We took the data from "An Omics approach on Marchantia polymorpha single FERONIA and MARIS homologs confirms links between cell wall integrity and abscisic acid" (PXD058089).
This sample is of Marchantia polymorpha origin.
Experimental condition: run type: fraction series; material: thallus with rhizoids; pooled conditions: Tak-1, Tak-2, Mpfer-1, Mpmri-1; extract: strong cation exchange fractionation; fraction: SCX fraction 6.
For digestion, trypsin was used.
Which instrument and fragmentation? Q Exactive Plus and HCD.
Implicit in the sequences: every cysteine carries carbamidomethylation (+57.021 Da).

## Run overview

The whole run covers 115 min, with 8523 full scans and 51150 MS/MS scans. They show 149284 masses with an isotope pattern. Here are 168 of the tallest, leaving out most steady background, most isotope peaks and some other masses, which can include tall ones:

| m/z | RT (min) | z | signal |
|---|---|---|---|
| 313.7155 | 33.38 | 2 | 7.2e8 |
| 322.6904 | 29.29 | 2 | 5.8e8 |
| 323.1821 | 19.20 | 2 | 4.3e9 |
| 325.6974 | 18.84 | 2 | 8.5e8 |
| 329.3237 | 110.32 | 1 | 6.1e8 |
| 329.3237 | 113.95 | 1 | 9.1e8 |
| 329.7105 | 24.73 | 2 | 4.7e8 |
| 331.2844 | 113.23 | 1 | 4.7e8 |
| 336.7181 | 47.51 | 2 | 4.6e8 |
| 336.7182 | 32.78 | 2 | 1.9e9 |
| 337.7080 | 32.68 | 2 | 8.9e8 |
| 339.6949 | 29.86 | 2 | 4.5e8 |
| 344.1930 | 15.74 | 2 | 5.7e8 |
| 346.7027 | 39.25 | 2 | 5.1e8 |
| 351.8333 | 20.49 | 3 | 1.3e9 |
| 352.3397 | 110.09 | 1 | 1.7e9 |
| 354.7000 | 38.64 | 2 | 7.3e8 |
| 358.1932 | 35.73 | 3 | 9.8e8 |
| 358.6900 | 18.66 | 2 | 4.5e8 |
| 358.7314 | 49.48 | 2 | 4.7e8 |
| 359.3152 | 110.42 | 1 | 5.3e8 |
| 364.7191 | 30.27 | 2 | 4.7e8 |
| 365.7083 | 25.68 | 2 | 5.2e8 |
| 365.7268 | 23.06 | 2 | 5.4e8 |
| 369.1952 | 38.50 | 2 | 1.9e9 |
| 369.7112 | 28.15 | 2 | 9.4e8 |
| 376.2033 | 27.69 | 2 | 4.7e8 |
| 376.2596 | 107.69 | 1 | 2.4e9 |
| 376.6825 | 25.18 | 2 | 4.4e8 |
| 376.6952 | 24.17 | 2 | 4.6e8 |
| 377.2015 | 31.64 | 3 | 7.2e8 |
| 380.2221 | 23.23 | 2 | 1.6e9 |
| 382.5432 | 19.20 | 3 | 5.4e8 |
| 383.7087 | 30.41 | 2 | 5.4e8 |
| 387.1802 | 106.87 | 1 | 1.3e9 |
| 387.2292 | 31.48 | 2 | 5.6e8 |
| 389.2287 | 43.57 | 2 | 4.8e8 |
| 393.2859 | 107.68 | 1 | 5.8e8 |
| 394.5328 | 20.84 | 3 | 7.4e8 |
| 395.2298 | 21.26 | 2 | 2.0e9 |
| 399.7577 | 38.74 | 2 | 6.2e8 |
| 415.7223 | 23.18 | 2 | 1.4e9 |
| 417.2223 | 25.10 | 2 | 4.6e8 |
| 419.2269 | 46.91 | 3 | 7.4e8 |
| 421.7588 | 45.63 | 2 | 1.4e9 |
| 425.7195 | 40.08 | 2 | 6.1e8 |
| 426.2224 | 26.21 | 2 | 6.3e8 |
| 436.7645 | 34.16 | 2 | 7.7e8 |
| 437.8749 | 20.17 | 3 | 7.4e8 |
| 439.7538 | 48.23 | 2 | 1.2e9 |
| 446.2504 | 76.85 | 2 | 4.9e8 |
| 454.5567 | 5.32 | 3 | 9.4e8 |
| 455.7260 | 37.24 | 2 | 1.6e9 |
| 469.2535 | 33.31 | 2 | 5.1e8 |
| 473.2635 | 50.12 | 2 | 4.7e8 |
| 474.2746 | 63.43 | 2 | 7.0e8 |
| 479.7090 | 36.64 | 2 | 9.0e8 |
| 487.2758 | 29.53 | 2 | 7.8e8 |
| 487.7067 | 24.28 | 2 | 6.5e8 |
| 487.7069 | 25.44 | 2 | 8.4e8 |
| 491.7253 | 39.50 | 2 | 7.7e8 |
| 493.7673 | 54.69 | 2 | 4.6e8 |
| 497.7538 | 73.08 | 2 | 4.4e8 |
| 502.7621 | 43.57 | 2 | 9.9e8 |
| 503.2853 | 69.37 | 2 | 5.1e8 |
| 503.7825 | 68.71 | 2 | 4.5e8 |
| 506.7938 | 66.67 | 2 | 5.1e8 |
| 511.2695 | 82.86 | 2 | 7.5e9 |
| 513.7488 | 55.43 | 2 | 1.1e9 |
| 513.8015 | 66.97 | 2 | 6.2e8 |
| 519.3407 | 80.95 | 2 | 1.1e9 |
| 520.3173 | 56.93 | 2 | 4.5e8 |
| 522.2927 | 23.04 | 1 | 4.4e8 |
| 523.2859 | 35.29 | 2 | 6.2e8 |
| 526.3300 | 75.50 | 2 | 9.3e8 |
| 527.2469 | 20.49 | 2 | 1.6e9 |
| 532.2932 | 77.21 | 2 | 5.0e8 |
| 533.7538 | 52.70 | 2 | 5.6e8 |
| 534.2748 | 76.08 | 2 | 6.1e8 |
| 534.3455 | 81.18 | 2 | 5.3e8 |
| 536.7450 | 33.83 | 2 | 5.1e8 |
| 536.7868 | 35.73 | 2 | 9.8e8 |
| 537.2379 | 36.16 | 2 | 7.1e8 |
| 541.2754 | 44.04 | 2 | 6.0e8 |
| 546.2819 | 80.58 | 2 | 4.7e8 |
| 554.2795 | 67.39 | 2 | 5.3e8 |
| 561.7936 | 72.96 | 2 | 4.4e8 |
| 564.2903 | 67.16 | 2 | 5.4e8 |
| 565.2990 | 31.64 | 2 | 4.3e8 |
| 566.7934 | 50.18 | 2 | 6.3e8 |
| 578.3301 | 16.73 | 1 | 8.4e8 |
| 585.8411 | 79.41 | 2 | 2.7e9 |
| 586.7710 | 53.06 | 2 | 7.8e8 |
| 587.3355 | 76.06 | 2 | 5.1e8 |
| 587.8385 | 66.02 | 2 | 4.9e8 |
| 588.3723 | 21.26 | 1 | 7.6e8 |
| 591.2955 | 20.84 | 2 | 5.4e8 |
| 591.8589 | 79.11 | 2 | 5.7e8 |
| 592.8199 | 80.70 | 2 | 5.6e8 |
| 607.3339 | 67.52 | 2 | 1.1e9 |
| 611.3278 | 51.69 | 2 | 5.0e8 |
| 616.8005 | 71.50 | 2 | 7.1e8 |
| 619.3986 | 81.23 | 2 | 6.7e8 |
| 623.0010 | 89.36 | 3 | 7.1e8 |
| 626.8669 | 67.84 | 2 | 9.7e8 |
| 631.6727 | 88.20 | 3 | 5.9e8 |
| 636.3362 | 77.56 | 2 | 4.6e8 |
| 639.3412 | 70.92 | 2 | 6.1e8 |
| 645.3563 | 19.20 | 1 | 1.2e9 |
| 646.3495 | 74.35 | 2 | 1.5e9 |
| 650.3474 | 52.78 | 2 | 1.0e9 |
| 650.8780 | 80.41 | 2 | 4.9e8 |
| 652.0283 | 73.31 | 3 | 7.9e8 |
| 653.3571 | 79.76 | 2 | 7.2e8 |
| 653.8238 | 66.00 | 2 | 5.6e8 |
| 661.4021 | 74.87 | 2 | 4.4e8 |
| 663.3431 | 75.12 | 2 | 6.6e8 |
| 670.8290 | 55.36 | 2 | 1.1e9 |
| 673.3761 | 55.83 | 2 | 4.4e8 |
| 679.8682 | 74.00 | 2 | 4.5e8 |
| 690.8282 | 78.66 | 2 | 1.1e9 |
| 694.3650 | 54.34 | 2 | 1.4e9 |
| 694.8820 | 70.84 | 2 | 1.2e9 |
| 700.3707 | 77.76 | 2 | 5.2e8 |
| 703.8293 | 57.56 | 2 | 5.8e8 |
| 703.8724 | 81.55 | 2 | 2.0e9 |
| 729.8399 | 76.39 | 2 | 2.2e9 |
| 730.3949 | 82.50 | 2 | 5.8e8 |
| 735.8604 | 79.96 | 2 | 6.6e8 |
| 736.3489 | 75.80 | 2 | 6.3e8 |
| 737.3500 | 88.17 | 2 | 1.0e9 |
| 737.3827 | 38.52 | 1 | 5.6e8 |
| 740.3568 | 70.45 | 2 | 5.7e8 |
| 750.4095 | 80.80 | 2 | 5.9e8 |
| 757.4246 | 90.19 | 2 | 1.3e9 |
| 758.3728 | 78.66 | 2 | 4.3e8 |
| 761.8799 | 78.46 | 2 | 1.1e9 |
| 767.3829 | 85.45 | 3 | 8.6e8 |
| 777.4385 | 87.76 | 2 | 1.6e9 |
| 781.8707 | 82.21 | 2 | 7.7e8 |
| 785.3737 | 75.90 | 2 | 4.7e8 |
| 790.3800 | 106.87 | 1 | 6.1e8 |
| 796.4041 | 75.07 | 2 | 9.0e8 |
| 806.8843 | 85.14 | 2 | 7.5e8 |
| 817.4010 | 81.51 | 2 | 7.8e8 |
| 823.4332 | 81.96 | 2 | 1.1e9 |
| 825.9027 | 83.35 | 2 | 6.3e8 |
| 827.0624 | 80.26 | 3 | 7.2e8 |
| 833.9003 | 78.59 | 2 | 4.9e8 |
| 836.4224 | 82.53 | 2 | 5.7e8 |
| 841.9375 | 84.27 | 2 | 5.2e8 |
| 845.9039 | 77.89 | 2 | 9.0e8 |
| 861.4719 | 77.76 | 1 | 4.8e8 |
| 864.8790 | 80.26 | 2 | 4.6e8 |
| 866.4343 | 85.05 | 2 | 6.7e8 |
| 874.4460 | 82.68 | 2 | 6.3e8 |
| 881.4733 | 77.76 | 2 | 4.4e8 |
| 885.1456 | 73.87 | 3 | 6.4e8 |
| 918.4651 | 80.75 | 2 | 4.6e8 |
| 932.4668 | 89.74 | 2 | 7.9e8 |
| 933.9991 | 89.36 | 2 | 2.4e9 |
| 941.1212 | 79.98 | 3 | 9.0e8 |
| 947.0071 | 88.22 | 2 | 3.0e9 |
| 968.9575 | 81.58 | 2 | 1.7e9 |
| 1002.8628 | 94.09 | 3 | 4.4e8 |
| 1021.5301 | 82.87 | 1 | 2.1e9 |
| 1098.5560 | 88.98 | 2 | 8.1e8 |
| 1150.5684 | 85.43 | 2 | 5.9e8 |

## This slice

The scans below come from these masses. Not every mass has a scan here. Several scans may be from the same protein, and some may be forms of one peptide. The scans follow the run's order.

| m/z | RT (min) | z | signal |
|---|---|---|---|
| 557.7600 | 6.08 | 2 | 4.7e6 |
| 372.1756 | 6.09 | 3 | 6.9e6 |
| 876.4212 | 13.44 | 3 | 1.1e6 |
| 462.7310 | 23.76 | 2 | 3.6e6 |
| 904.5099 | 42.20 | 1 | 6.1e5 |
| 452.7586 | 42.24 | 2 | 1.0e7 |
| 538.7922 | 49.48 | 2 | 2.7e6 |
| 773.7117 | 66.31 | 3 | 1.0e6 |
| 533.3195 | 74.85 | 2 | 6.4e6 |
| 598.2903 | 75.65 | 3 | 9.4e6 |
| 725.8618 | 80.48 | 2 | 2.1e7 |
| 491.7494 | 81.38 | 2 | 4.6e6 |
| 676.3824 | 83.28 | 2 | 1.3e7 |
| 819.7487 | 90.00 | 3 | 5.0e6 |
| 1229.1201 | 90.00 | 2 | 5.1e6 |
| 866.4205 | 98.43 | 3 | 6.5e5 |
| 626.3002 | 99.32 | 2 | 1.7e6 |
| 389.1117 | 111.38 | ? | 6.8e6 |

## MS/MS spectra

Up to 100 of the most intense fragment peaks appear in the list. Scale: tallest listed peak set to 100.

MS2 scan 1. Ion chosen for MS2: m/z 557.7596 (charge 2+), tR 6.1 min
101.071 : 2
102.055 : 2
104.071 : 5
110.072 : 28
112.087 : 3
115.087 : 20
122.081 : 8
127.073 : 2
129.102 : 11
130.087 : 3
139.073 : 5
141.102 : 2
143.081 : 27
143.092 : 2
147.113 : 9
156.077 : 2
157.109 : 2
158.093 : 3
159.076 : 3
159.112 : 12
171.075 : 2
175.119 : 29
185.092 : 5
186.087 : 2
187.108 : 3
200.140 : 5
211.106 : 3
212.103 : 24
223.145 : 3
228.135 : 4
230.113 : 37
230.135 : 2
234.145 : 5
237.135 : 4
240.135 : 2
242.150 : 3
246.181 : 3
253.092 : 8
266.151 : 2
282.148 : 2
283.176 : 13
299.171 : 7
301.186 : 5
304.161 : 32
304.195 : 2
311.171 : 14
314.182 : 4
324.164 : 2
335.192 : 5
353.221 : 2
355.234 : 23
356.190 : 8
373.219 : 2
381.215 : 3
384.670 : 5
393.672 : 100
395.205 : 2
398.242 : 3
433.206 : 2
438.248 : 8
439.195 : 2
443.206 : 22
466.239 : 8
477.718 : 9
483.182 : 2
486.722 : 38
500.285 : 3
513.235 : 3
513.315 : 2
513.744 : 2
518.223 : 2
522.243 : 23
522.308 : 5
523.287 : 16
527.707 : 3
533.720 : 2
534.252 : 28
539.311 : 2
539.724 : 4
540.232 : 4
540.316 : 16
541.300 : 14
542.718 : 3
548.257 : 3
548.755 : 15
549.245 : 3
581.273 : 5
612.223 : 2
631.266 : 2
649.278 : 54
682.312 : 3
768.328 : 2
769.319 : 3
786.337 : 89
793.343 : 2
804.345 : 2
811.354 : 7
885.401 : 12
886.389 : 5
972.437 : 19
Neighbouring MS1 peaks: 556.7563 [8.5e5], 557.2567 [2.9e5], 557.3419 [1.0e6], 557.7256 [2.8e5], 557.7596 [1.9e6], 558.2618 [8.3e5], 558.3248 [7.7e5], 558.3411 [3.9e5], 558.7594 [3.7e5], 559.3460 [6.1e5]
Peptide matches:
#1 AASVHDTEER, almost certain, 99%
Source protein: Nucleoporin Nup133/Nup155-like N-terminal domain-containing protein (AXG93_4031s1120, A0A176WFD6)
Explained peaks: y1 at 175.119; y2 at 304.161; y3 at 433.206; y4 at 534.252; y5 at 649.278; y6 at 786.337; y6++ at 393.672; y7 at 885.401; y7++ at 443.206; y8 at 972.437; y8++ at 486.722; y9++ at 522.243; b2 at 143.081; b3 at 230.113; b5 at 466.239; b6 at 581.273; b7 at 682.312; b8 at 811.354; y1-H2O at 157.109; y1-NH3 at 158.093; y5-H2O at 631.266; y6-H2O at 768.328; y6-H2O++ at 384.670; y8-H2O++ at 477.718; y9-H2O++ at 513.235; b3-H2O at 212.103; b4-H2O at 311.171; b8-H2O at 793.343; a2 at 115.087; a5 at 438.248; parent-H2O++ at 548.755; parent-NH3++ at 549.245; int(AS) at 159.076; int(SV-CO) at 159.112; int(SV) at 187.108; int(VH) at 237.135; int(HD) at 253.092; int(SVH) at 324.164; int(ASVH) at 395.205; int(SVHD) at 439.195; int(HDTE) at 483.182; imm E at 102.055; imm H at 110.072; imm R-NH3 at 112.087

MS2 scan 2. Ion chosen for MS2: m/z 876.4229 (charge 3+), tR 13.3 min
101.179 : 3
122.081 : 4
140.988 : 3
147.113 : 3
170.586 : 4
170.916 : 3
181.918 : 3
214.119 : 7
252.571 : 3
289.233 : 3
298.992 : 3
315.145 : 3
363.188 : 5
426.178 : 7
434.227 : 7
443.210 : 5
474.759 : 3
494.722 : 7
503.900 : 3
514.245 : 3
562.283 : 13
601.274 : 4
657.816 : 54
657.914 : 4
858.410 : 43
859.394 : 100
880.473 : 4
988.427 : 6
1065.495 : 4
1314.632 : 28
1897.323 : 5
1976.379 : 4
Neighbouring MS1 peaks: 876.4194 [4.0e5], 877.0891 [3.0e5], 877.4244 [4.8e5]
Peptide matches: unidentified

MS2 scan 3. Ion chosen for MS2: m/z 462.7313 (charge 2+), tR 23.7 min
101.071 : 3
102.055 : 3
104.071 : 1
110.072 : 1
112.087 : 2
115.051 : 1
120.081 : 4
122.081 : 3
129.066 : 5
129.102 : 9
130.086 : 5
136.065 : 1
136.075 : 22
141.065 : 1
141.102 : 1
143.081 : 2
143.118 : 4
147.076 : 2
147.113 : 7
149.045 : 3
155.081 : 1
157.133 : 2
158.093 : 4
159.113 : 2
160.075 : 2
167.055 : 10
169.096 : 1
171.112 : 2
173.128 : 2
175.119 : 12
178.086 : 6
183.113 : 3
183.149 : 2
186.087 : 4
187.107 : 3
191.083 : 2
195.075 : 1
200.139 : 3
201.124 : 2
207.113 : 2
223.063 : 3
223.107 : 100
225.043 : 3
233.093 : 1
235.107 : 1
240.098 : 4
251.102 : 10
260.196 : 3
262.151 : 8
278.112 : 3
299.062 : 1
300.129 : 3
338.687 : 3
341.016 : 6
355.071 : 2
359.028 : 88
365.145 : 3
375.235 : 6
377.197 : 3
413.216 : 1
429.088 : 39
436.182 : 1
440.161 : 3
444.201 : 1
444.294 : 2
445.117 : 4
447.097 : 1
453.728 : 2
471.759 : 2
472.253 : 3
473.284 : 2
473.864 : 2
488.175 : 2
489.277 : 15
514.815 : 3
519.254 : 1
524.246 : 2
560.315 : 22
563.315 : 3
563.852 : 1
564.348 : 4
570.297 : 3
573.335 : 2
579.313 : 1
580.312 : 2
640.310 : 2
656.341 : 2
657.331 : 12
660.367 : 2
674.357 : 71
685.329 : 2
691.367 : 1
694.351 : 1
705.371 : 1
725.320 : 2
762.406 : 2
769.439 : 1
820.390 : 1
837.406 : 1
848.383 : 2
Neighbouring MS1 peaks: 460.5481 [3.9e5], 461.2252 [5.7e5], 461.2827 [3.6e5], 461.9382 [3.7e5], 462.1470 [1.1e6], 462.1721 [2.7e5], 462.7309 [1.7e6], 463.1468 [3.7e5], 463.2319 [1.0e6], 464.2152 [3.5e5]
Peptide matches:
#1 SYNANLSR, almost certain, 99%
Source protein: GPN-loop GTPase (AXG93_1520s1240, A0A176VGF8)
Explained peaks: y1 at 175.119; y2 at 262.151; y3 at 375.235; y4 at 489.277; y5 at 560.315; y6 at 674.357; b2 at 251.102; b3 at 365.145; b4 at 436.182; y1-NH3 at 158.093; y4-NH3 at 472.253; y6-H2O at 656.341; y6-NH3 at 657.331; y7-NH3 at 820.390; b2-H2O at 233.093; a2 at 223.107; parent-H2O++ at 453.728; int(LS-CO) at 173.128; int(LS-H2O) at 183.113; int(NA) at 186.087; int(LS) at 201.124; int(YN) at 278.112; int(NAN) at 300.129; int(NANL) at 413.216; imm R-NH3 at 112.087; imm Y at 136.075

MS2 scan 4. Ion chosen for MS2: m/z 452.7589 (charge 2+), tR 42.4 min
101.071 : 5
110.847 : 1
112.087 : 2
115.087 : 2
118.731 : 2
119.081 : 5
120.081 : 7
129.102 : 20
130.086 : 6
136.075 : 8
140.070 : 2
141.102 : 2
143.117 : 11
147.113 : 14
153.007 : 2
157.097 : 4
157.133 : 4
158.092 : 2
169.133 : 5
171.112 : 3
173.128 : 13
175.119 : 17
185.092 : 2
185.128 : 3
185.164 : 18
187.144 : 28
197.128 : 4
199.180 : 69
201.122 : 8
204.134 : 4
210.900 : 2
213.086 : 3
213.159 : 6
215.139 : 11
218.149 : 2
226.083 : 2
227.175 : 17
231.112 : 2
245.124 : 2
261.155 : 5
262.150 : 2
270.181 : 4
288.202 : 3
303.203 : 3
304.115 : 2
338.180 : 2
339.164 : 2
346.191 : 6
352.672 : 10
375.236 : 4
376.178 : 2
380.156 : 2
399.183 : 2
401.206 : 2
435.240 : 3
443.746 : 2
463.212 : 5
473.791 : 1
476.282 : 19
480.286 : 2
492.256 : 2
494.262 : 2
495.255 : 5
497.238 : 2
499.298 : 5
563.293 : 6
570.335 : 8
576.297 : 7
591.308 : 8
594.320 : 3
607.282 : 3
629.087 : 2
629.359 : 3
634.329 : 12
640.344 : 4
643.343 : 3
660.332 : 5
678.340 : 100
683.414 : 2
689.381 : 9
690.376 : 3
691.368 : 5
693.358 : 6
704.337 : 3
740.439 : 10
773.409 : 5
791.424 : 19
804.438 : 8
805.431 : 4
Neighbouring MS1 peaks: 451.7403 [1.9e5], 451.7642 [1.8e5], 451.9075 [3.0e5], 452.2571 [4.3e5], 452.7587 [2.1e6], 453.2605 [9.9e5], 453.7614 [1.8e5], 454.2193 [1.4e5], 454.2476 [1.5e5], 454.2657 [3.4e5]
Peptide matches:
#1 LLSDTISR, almost certain, 99%
Source protein: Nucleoporin Nup133/Nup155-like N-terminal domain-containing protein (AXG93_4031s1120, A0A176WFD6)
Explained peaks: y1 at 175.119; y2 at 262.150; y3 at 375.236; y4 at 476.282; y5 at 591.308; y6 at 678.340; y7 at 791.424; b2 at 227.175; y1-NH3 at 158.092; y2-NH3 at 245.124; y6-H2O at 660.332; y7-H2O at 773.409; a2 at 199.180; int(LS-CO) at 173.128; int(TI-CO) at 187.144; int(TI-H2O) at 197.128; int(LS) at 201.122; int(TI) at 215.139; int(SDT) at 304.115; imm R-NH3 at 112.087

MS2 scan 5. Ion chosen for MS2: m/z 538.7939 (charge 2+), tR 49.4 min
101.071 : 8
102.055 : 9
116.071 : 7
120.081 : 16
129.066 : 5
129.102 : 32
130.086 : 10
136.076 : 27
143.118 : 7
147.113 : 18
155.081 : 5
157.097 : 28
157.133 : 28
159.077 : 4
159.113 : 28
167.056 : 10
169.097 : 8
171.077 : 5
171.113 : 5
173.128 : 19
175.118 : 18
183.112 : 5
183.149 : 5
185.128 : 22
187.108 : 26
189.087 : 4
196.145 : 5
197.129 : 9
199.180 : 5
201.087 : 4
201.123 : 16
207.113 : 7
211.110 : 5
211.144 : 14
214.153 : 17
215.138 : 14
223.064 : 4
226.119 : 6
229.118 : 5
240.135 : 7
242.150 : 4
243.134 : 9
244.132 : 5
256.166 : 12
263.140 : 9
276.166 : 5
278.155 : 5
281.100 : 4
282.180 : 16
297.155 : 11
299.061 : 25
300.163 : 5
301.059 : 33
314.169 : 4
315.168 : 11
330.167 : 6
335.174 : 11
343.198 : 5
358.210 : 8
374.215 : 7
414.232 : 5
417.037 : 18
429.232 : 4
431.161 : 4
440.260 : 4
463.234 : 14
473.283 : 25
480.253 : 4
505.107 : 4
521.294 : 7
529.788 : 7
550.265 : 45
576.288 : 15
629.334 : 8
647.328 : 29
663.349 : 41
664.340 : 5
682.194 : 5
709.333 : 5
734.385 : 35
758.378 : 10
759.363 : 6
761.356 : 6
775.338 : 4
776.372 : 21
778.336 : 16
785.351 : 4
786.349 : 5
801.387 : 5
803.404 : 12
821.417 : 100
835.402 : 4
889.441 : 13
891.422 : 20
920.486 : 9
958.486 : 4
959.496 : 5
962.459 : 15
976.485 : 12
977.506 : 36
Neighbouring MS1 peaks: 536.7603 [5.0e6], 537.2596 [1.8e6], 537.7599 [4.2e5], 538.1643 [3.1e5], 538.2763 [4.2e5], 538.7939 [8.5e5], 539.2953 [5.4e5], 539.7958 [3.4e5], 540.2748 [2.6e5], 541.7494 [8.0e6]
Peptide matches:
#1 VGVSAISGAGMK, almost certain, 99%
Source protein: GPN-loop GTPase (AXG93_1520s1240, A0A176VGF8)
Explained peaks: y1 at 147.113; y2 at 278.155; y3 at 335.174; y5 at 463.234; y6 at 550.265; y7 at 663.349; y8 at 734.385; y9 at 821.417; y10 at 920.486; y11 at 977.506; b2 at 157.097; b3 at 256.166; b4 at 343.198; b5 at 414.232; y1-NH3 at 130.086; y9-H2O at 803.404; y11-H2O at 959.496; y11-H2O++ at 480.253; a2 at 129.102; parent-H2O++ at 529.788; int(GVSA) at 315.168

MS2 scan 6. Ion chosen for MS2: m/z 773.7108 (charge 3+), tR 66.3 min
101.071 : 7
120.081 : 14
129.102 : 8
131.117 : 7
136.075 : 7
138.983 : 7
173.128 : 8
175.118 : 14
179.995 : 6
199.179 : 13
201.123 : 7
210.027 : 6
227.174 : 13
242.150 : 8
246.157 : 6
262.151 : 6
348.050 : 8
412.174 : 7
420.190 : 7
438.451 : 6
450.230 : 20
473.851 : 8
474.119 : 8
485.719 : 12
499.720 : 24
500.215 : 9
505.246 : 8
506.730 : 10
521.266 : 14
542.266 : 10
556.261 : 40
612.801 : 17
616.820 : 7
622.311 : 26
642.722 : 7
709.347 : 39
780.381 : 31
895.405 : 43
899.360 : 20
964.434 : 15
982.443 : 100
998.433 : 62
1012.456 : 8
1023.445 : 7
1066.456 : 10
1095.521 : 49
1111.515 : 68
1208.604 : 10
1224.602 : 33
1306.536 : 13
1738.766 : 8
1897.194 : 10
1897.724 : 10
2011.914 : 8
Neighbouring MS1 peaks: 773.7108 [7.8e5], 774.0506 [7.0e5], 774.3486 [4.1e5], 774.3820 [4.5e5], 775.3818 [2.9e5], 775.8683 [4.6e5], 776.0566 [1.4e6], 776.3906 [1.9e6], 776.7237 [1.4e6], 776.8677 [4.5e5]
Peptide matches:
#1 VEAAHCSSGVLILSDASTASTSR, almost certain, 99%
Source protein: Nucleoporin Nup133/Nup155-like N-terminal domain-containing protein (AXG93_4031s1120, A0A176WFD6)
Explained peaks: y1 at 175.118; y2 at 262.151; y4 at 450.230; y5 at 521.266; y6 at 622.311; y7 at 709.347; y8 at 780.381; y9 at 895.405; y10 at 982.443; y11 at 1095.521; y12 at 1208.604; b9 at 899.360; b10 at 998.433; b10++ at 499.720; b11 at 1111.515; b11++ at 556.261; b12 at 1224.602; b12++ at 612.801; y10-H2O at 964.434; a2 at 201.123; int(LI-CO) at 199.179; int(LI) at 227.174

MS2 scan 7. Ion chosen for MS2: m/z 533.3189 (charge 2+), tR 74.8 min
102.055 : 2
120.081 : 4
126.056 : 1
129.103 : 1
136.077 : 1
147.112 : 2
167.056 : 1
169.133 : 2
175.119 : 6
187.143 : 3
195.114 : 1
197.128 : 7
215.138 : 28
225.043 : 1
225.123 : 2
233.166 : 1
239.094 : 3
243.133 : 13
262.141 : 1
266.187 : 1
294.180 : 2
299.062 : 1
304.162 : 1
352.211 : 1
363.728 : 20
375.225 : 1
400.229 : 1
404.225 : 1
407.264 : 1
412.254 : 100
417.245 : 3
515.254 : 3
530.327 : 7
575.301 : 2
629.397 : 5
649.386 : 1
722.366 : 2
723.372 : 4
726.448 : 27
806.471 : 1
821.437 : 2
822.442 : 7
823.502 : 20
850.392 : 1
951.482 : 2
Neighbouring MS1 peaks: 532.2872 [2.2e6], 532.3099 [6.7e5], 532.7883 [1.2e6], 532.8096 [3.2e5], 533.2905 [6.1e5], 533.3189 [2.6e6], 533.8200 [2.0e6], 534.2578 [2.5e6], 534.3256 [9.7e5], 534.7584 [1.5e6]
Peptide matches:
#1 ELPPVLIER, almost certain, 99%
Source protein: Nucleoporin Nup133/Nup155-like N-terminal domain-containing protein (AXG93_4031s1120, A0A176WFD6)
Explained peaks: y1 at 175.119; y2 at 304.162; y3 at 417.245; y4 at 530.327; y5 at 629.397; y6 at 726.448; y6++ at 363.728; y7 at 823.502; y7++ at 412.254; b2 at 243.133; b6 at 649.386; y7-NH3 at 806.471; b2-H2O at 225.123; a1 at 102.055; a2 at 215.138; int(PV-CO) at 169.133; int(PP) at 195.114; int(PV) at 197.128; int(PPV) at 294.180; int(LPPV) at 407.264

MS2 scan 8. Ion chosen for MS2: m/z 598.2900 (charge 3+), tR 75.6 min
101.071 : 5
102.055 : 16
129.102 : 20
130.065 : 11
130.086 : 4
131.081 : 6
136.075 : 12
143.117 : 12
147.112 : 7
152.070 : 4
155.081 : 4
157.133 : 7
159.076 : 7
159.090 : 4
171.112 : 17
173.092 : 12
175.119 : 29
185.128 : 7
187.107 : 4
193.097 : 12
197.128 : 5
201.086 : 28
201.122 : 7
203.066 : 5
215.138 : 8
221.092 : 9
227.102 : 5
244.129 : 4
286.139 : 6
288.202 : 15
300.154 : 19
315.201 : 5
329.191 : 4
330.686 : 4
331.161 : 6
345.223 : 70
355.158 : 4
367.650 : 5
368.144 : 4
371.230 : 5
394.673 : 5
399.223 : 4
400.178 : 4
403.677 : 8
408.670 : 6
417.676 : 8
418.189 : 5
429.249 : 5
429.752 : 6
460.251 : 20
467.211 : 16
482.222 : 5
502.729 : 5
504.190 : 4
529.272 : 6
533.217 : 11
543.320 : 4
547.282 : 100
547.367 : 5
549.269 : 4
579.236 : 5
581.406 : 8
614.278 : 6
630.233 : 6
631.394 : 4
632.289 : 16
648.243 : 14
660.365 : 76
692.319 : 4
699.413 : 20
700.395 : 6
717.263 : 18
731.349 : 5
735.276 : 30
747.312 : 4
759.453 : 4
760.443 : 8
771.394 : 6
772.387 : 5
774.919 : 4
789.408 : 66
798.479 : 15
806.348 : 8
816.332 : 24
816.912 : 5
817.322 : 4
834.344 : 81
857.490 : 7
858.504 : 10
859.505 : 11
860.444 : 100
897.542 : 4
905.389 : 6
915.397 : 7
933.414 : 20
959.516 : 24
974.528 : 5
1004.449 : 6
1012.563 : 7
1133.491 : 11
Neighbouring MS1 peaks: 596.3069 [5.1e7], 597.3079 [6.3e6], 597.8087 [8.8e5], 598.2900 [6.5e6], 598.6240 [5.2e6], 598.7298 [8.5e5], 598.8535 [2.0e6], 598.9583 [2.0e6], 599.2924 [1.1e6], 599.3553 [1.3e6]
Peptide matches:
#1 SDKSDDSVVAELSDGIR, almost certain, 99%
Source protein: Protein arginine N-methyltransferase domain-containing protein (Mp_5g14740, A0AAF6BIF2)
Explained peaks: y1 at 175.119; y2 at 288.202; y3 at 345.223; y4 at 460.251; y5 at 547.282; y6 at 660.365; y6++ at 330.686; y7 at 789.408; y8 at 860.444; y9 at 959.516; b2 at 203.066; b3 at 331.161; b4 at 418.189; b5 at 533.217; b6 at 648.243; b7 at 735.276; b7++ at 368.144; b8 at 834.344; b8++ at 417.676; b9 at 933.414; b9++ at 467.211; b10 at 1004.449; b10++ at 502.729; b11 at 1133.491; y5-H2O at 529.272; y7-H2O at 771.394; y7-NH3 at 772.387; b4-H2O at 400.178; b4-NH3++ at 201.086; b6-H2O at 630.233; b7-H2O at 717.263; b8-H2O at 816.332; b8-NH3 at 817.322; b8-H2O++ at 408.670; b9-H2O at 915.397; a8 at 806.348; int(VA-CO) at 143.117; int(VA) at 171.112; int(SV) at 187.107; int(LS) at 201.122; int(DK) at 244.129; int(DGI) at 286.139; imm E at 102.055
Further peaks fit a co-eluting peptide: LADVVGVTLGPR, 2+, precursor 598.85. Ions: b2 at 185.128; b3 at 300.154; y3 at 329.191; b4 at 399.223; y5 at 543.320; y7 at 699.413; y8 at 798.479

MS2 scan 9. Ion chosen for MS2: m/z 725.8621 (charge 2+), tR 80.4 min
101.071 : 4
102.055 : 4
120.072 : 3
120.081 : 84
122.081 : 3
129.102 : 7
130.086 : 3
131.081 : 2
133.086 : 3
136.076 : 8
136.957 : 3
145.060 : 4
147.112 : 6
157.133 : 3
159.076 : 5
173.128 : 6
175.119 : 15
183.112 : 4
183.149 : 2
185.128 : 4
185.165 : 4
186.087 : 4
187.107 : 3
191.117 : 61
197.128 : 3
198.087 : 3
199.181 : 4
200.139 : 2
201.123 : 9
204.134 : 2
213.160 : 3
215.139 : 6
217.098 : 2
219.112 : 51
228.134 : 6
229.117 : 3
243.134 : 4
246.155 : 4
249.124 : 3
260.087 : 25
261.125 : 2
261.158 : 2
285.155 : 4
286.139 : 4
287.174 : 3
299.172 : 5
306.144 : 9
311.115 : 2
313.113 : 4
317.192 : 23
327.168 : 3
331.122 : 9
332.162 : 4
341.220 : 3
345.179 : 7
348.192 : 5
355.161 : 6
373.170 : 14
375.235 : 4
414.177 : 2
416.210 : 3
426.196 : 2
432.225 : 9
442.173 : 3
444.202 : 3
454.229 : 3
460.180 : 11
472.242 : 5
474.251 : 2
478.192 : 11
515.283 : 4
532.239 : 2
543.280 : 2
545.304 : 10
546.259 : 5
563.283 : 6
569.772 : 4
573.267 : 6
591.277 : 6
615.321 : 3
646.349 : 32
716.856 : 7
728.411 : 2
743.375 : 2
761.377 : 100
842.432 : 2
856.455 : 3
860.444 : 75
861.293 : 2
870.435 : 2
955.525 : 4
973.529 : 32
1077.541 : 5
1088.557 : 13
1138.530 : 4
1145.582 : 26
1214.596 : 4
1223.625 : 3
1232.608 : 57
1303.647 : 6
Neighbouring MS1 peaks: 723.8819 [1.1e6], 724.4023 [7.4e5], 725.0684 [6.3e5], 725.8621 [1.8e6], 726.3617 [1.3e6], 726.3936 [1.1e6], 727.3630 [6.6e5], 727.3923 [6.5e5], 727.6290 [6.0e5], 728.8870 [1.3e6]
Peptide matches:
#1 FASGDLVDTLDAAR, almost certain, 99%
Source protein: Nucleoporin Nup133/Nup155-like N-terminal domain-containing protein (AXG93_4031s1120, A0A176WFD6)
Explained peaks: y1 at 175.119; y2 at 246.155; y3 at 317.192; y5 at 545.304; y6 at 646.349; y7 at 761.377; y8 at 860.444; y9 at 973.529; y10 at 1088.557; y11 at 1145.582; y12 at 1232.608; y13 at 1303.647; b2 at 219.112; b3 at 306.144; b5 at 478.192; b6 at 591.277; y8-H2O at 842.432; y9-H2O at 955.525; y12-H2O at 1214.596; b5-H2O at 460.180; b6-H2O at 573.267; a2 at 191.117; a6 at 563.283; parent-H2O++ at 716.856; int(AS-CO) at 131.081; int(SG) at 145.060; int(AS) at 159.076; int(LV-CO) at 185.165; int(TL-H2O) at 197.128; int(DL-CO) at 201.123; int(LV) at 213.160; int(TL) at 215.139; int(DL) at 229.117; int(SGD) at 260.087; int(GDL) at 286.139; int(ASGD) at 331.122; int(SGDL) at 373.170; imm F at 120.081

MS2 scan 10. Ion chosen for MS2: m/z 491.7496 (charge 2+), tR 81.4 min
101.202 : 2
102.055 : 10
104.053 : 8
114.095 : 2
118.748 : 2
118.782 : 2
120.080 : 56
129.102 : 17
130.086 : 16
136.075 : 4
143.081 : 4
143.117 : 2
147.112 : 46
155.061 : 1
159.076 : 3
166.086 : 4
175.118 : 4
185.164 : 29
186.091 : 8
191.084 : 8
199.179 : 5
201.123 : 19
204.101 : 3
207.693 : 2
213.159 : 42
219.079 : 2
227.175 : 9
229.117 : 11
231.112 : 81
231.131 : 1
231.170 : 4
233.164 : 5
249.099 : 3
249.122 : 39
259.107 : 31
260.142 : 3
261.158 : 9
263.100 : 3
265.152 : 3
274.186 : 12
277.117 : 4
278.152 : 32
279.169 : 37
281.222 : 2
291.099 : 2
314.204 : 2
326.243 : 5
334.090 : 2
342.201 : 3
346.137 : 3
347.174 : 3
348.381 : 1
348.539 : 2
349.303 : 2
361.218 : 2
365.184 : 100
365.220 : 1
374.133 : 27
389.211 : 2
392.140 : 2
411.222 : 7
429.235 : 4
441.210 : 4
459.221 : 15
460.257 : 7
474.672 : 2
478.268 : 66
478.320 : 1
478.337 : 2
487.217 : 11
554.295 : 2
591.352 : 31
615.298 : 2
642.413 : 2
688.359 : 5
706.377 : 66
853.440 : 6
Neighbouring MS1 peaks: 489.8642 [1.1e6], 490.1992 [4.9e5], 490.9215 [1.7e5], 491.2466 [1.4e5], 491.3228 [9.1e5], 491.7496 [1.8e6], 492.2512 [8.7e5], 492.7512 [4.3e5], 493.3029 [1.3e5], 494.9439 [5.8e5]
Peptide matches:
#1 EFDLLSMK, almost certain, 99%
Source protein: Protein arginine N-methyltransferase domain-containing protein (Mp_5g14740, A0AAF6BIF2)
Explained peaks: y1 at 147.112; y2 at 278.152; y3 at 365.184; y4 at 478.268; y5 at 591.352; y6 at 706.377; y7 at 853.440; b2 at 277.117; b3 at 392.140; y1-H2O at 129.102; y1-NH3 at 130.086; y2-H2O at 260.142; y3-H2O at 347.174; y4-H2O at 460.257; b2-H2O at 259.107; b3-H2O at 374.133; b4-H2O at 487.217; a1 at 102.055; a2 at 249.122; int(SM-CO) at 191.084; int(LL-CO) at 199.179; int(LS) at 201.123; int(SM) at 219.079; int(LL) at 227.175; int(DL) at 229.117; int(FD) at 263.100; int(LLS) at 314.204; int(DLL) at 342.201; int(DLLS) at 429.235; imm M at 104.053; imm F at 120.080

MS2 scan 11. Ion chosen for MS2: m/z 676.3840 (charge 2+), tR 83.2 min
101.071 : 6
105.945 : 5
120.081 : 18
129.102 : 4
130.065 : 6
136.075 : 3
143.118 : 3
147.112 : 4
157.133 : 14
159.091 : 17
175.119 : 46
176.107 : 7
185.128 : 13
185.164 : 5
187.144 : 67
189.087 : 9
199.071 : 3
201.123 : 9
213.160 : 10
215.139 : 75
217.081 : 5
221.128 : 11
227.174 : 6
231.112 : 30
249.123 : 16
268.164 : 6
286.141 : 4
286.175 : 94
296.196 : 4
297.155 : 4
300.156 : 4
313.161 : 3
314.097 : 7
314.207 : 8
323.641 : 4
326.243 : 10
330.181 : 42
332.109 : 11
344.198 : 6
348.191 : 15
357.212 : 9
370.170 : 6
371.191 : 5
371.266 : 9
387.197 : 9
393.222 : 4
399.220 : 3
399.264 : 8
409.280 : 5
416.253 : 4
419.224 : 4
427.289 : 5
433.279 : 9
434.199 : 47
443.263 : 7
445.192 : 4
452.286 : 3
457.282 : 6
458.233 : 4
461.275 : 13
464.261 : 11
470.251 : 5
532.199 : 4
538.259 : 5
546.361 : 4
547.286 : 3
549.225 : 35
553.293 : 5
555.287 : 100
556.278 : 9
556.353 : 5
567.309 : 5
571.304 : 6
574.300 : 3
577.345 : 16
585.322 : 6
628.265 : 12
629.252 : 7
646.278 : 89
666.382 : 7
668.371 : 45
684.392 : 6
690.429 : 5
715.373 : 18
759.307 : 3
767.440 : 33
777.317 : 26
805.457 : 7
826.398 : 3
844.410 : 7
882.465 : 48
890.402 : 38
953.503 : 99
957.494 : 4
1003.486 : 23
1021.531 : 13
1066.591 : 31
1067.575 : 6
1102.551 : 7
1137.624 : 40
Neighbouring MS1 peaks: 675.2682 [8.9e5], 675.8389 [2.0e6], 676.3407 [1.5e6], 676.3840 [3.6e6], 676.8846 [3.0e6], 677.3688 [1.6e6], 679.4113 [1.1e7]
Peptide matches:
#1 TLAIADVLPAPDR, almost certain, 99%
Source protein: Nucleoporin Nup133/Nup155-like N-terminal domain-containing protein (AXG93_4031s1120, A0A176WFD6)
Explained peaks: y1 at 175.119; y3 at 387.197; y4 at 458.233; y5 at 555.287; y6 at 668.371; y7 at 767.440; y8 at 882.465; y9 at 953.503; y10 at 1066.591; y11 at 1137.624; b2 at 215.139; b3 at 286.175; b4 at 399.264; b6 at 585.322; b7 at 684.392; y3-NH3 at 370.170; y5-NH3 at 538.259; b3-H2O at 268.164; b5-H2O at 452.286; b6-H2O at 567.309; b7-H2O at 666.382; a2 at 187.144; a4 at 371.266; int(LA-CO) at 157.133; int(LA) at 185.128; int(VL-CO) at 185.164; int(VL) at 213.160; int(ADV) at 286.141; int(IAD) at 300.156; int(AIAD) at 371.191; int(IADV) at 399.220

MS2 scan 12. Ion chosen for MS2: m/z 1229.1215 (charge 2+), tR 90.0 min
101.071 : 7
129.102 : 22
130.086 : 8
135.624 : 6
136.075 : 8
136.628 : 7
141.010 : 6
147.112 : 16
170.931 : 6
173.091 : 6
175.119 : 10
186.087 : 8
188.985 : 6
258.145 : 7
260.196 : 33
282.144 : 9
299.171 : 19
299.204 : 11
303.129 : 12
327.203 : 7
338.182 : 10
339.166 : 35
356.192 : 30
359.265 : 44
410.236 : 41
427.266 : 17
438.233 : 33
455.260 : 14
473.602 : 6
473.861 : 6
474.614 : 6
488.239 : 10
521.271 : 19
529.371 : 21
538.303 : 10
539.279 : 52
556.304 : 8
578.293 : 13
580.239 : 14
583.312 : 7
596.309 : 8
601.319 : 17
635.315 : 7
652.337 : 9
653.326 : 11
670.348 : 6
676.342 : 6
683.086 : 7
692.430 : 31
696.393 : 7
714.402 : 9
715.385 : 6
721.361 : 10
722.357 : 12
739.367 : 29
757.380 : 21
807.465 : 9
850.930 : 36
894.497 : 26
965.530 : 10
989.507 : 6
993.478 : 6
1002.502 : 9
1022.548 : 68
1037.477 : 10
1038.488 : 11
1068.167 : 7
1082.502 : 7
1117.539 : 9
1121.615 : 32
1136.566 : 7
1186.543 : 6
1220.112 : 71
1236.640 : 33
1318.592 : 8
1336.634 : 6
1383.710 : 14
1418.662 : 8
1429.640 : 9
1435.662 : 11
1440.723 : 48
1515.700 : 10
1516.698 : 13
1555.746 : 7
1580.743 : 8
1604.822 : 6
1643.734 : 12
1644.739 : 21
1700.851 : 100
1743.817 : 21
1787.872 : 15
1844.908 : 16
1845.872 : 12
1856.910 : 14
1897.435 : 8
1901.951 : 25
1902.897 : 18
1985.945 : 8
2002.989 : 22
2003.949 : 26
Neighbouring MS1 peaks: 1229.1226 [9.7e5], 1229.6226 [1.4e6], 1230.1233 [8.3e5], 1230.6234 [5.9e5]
Peptide matches:
#1 QGLGVTGGSPYGFDVGASDYGIVLK, almost certain, 99%
Source protein: peptidylprolyl isomerase (AXG93_2685s1040, A0A176WJQ1)
Explained peaks: y1 at 147.112; y2 at 260.196; y3 at 359.265; y5 at 529.371; y6 at 692.430; y7 at 807.465; y8 at 894.497; y9 at 965.530; y10 at 1022.548; y11 at 1121.615; y12 at 1236.640; y13 at 1383.710; y14 at 1440.723; y16 at 1700.851; y16++ at 850.930; y17 at 1787.872; y18 at 1844.908; y19 at 1901.951; y20 at 2002.989; y23++ at 1136.566; b2 at 186.087; b3 at 299.171; b4 at 356.192; b5 at 455.260; b6 at 556.304; b8 at 670.348; b9 at 757.380; b14 at 1336.634; b15 at 1435.662; y1-H2O at 129.102; y1-NH3 at 130.086; y20-NH3 at 1985.945; y20-NH3++ at 993.478; b3-NH3 at 282.144; b4-H2O at 338.182; b4-NH3 at 339.166; b5-NH3 at 438.233; b6-H2O at 538.303; b6-NH3 at 539.279; b7-NH3 at 596.309; b8-H2O at 652.337; b8-NH3 at 653.326; b9-H2O at 739.367; b14-H2O at 1318.592; b15-NH3 at 1418.662; a1 at 101.071; a5 at 427.266; parent-H2O++ at 1220.112; int(GVT) at 258.145; int(TGGS) at 303.129; int(GLGV) at 327.203; int(PYGFD) at 580.239; imm Y at 136.075

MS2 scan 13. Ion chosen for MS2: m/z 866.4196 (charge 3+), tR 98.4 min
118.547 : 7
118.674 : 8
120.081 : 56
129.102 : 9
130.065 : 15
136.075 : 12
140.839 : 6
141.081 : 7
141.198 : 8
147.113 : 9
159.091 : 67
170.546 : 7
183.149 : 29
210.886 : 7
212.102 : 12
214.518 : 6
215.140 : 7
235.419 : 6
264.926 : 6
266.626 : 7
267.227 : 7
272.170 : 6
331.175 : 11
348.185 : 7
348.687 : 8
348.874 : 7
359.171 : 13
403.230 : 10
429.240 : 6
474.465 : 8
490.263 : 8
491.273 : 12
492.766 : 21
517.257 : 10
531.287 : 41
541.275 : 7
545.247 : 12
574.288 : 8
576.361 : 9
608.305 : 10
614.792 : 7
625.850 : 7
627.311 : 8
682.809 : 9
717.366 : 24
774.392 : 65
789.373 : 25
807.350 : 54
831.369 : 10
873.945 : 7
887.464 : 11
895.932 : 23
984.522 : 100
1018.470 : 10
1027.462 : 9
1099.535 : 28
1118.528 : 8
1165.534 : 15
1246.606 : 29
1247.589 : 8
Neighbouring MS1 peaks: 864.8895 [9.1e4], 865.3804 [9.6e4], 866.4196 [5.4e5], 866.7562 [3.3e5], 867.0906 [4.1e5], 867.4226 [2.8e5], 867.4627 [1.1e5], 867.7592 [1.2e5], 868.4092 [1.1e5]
Peptide matches:
#1 LTGTDVGYPGGFWFDPLGWGAGGAAK, almost certain, 99%
Source protein: Chlorophyll a-b binding protein, chloroplastic (AXG93_223s1010, A0A176W799)
Explained peaks: y1 at 147.113; y5 at 403.230; y7 at 531.287; y8 at 717.366; y9 at 774.392; y10 at 887.464; y11 at 984.522; y11++ at 492.766; y12 at 1099.535; y13 at 1246.606; y18++ at 895.932; b2 at 215.140; b11 at 1018.470; b12 at 1165.534; y1-H2O at 129.102; y12-H2O++ at 541.275; b8-H2O at 789.373; int(PGG) at 212.102; int(PGGF) at 359.171; int(PGGFW) at 545.247; imm F at 120.081; imm Y at 136.075; imm W at 159.091

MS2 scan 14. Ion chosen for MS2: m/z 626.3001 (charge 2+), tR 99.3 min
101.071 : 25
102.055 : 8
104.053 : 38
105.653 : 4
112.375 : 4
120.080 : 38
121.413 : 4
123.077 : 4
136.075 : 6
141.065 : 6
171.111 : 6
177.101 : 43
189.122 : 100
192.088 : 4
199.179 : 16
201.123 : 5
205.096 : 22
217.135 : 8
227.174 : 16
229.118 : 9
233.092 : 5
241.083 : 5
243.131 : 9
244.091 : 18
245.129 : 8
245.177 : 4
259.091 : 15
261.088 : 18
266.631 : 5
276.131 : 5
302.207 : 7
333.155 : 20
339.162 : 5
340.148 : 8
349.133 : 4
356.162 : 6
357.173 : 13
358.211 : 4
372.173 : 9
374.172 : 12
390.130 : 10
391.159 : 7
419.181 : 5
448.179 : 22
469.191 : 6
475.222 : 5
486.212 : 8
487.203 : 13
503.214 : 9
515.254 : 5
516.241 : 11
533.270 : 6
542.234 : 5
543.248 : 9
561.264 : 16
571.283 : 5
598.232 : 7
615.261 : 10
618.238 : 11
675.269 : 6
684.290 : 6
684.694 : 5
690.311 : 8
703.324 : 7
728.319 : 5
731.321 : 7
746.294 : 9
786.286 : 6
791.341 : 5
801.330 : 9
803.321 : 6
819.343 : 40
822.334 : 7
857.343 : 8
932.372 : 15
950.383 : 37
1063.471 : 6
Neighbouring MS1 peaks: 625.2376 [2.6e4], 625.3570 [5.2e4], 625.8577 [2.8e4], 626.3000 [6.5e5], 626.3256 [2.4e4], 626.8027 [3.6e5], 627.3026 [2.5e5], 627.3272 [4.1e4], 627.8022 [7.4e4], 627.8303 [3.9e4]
Peptide matches:
#1 GFQDLEEMLLG, almost certain, 99%
Source protein: Nucleoporin Nup133/Nup155-like N-terminal domain-containing protein (AXG93_4031s1120, A0A176WFD6)
Explained peaks: y2 at 189.122; y3 at 302.207; b2 at 205.096; b3 at 333.155; b4 at 448.179; b5 at 561.264; b6 at 690.311; b7 at 819.343; b8 at 950.383; b9 at 1063.471; y2-H2O at 171.111; b5-H2O at 543.248; b7-H2O at 801.330; b8-H2O at 932.372; a2 at 177.101; a5 at 533.270; int(LL-CO) at 199.179; int(DL-CO) at 201.123; int(ML-CO) at 217.135; int(LL) at 227.174; int(DL) at 229.118; int(EM-CO) at 233.092; int(EE-H2O) at 241.083; int(LE) at 243.131; int(QD) at 244.091; int(ML) at 245.129; int(EE) at 259.091; int(EM) at 261.088; int(FQ) at 276.131; int(EML-H2O) at 356.162; int(QDL) at 357.173; int(MLL) at 358.211; int(LEE) at 372.173; int(EML) at 374.172; int(EEM) at 390.130; int(FQD) at 391.159; int(DLEE) at 487.203; int(LEEM) at 503.214; imm Q at 101.071; imm E at 102.055; imm M at 104.053; imm F at 120.080

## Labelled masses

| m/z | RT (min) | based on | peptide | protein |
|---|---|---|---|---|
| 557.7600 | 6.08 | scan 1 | AASVHDTEER | Nucleoporin Nup133/Nup155-like N-terminal domain-containing protein (A0A176WFD6) |
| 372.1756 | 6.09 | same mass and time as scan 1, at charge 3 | AASVHDTEER | Nucleoporin Nup133/Nup155-like N-terminal domain-containing protein (A0A176WFD6) |
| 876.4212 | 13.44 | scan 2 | unknown | - |
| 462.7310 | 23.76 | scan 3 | SYNANLSR | GPN-loop GTPase (A0A176VGF8) |
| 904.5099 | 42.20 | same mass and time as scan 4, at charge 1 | LLSDTISR | Nucleoporin Nup133/Nup155-like N-terminal domain-containing protein (A0A176WFD6) |
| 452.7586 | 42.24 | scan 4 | LLSDTISR | Nucleoporin Nup133/Nup155-like N-terminal domain-containing protein (A0A176WFD6) |
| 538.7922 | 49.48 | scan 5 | VGVSAISGAGMK | GPN-loop GTPase (A0A176VGF8) |
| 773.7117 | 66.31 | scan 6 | VEAAHCSSGVLILSDASTASTSR | Nucleoporin Nup133/Nup155-like N-terminal domain-containing protein (A0A176WFD6) |
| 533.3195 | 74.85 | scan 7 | ELPPVLIER | Nucleoporin Nup133/Nup155-like N-terminal domain-containing protein (A0A176WFD6) |
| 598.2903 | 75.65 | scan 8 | SDKSDDSVVAELSDGIR | Protein arginine N-methyltransferase domain-containing protein (A0AAF6BIF2) |
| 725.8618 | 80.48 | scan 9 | FASGDLVDTLDAAR | Nucleoporin Nup133/Nup155-like N-terminal domain-containing protein (A0A176WFD6) |
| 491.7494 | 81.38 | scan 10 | EFDLLSMK | Protein arginine N-methyltransferase domain-containing protein (A0AAF6BIF2) |
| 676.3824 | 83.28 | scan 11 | TLAIADVLPAPDR | Nucleoporin Nup133/Nup155-like N-terminal domain-containing protein (A0A176WFD6) |
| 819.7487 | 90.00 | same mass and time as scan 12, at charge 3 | QGLGVTGGSPYGFDVGASDYGIVLK | peptidylprolyl isomerase (A0A176WJQ1) |
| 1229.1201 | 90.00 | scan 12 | QGLGVTGGSPYGFDVGASDYGIVLK | peptidylprolyl isomerase (A0A176WJQ1) |
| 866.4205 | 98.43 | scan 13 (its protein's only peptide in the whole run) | LTGTDVGYPGGFWFDPLGWGAGGAAK | Chlorophyll a-b binding protein, chloroplastic (A0A176W799) (rests on one peptide) |
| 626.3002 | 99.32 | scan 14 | GFQDLEEMLLG | Nucleoporin Nup133/Nup155-like N-terminal domain-containing protein (A0A176WFD6) |
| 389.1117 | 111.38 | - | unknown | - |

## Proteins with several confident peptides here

- Scans 1, 4, 6, 7, 9, 11 and 14: 7 peptides of Nucleoporin Nup133/Nup155-like N-terminal domain-containing protein (AXG93_4031s1120, A0A176WFD6). These scans cover residues 18-25, 29-42, 66-74, 416-438, 484-496, 923-932 and 1500-1510 of its 1510 residues.
- Scans 3 and 5: 2 peptides of GPN-loop GTPase (AXG93_1520s1240, A0A176VGF8). These scans cover residues 238-245 and 261-272 of its 376 residues.
- Scans 8 and 10: 2 peptides of Protein arginine N-methyltransferase domain-containing protein (Mp_5g14740, A0AAF6BIF2). These scans cover residues 182-198 and 522-529 of its 682 residues.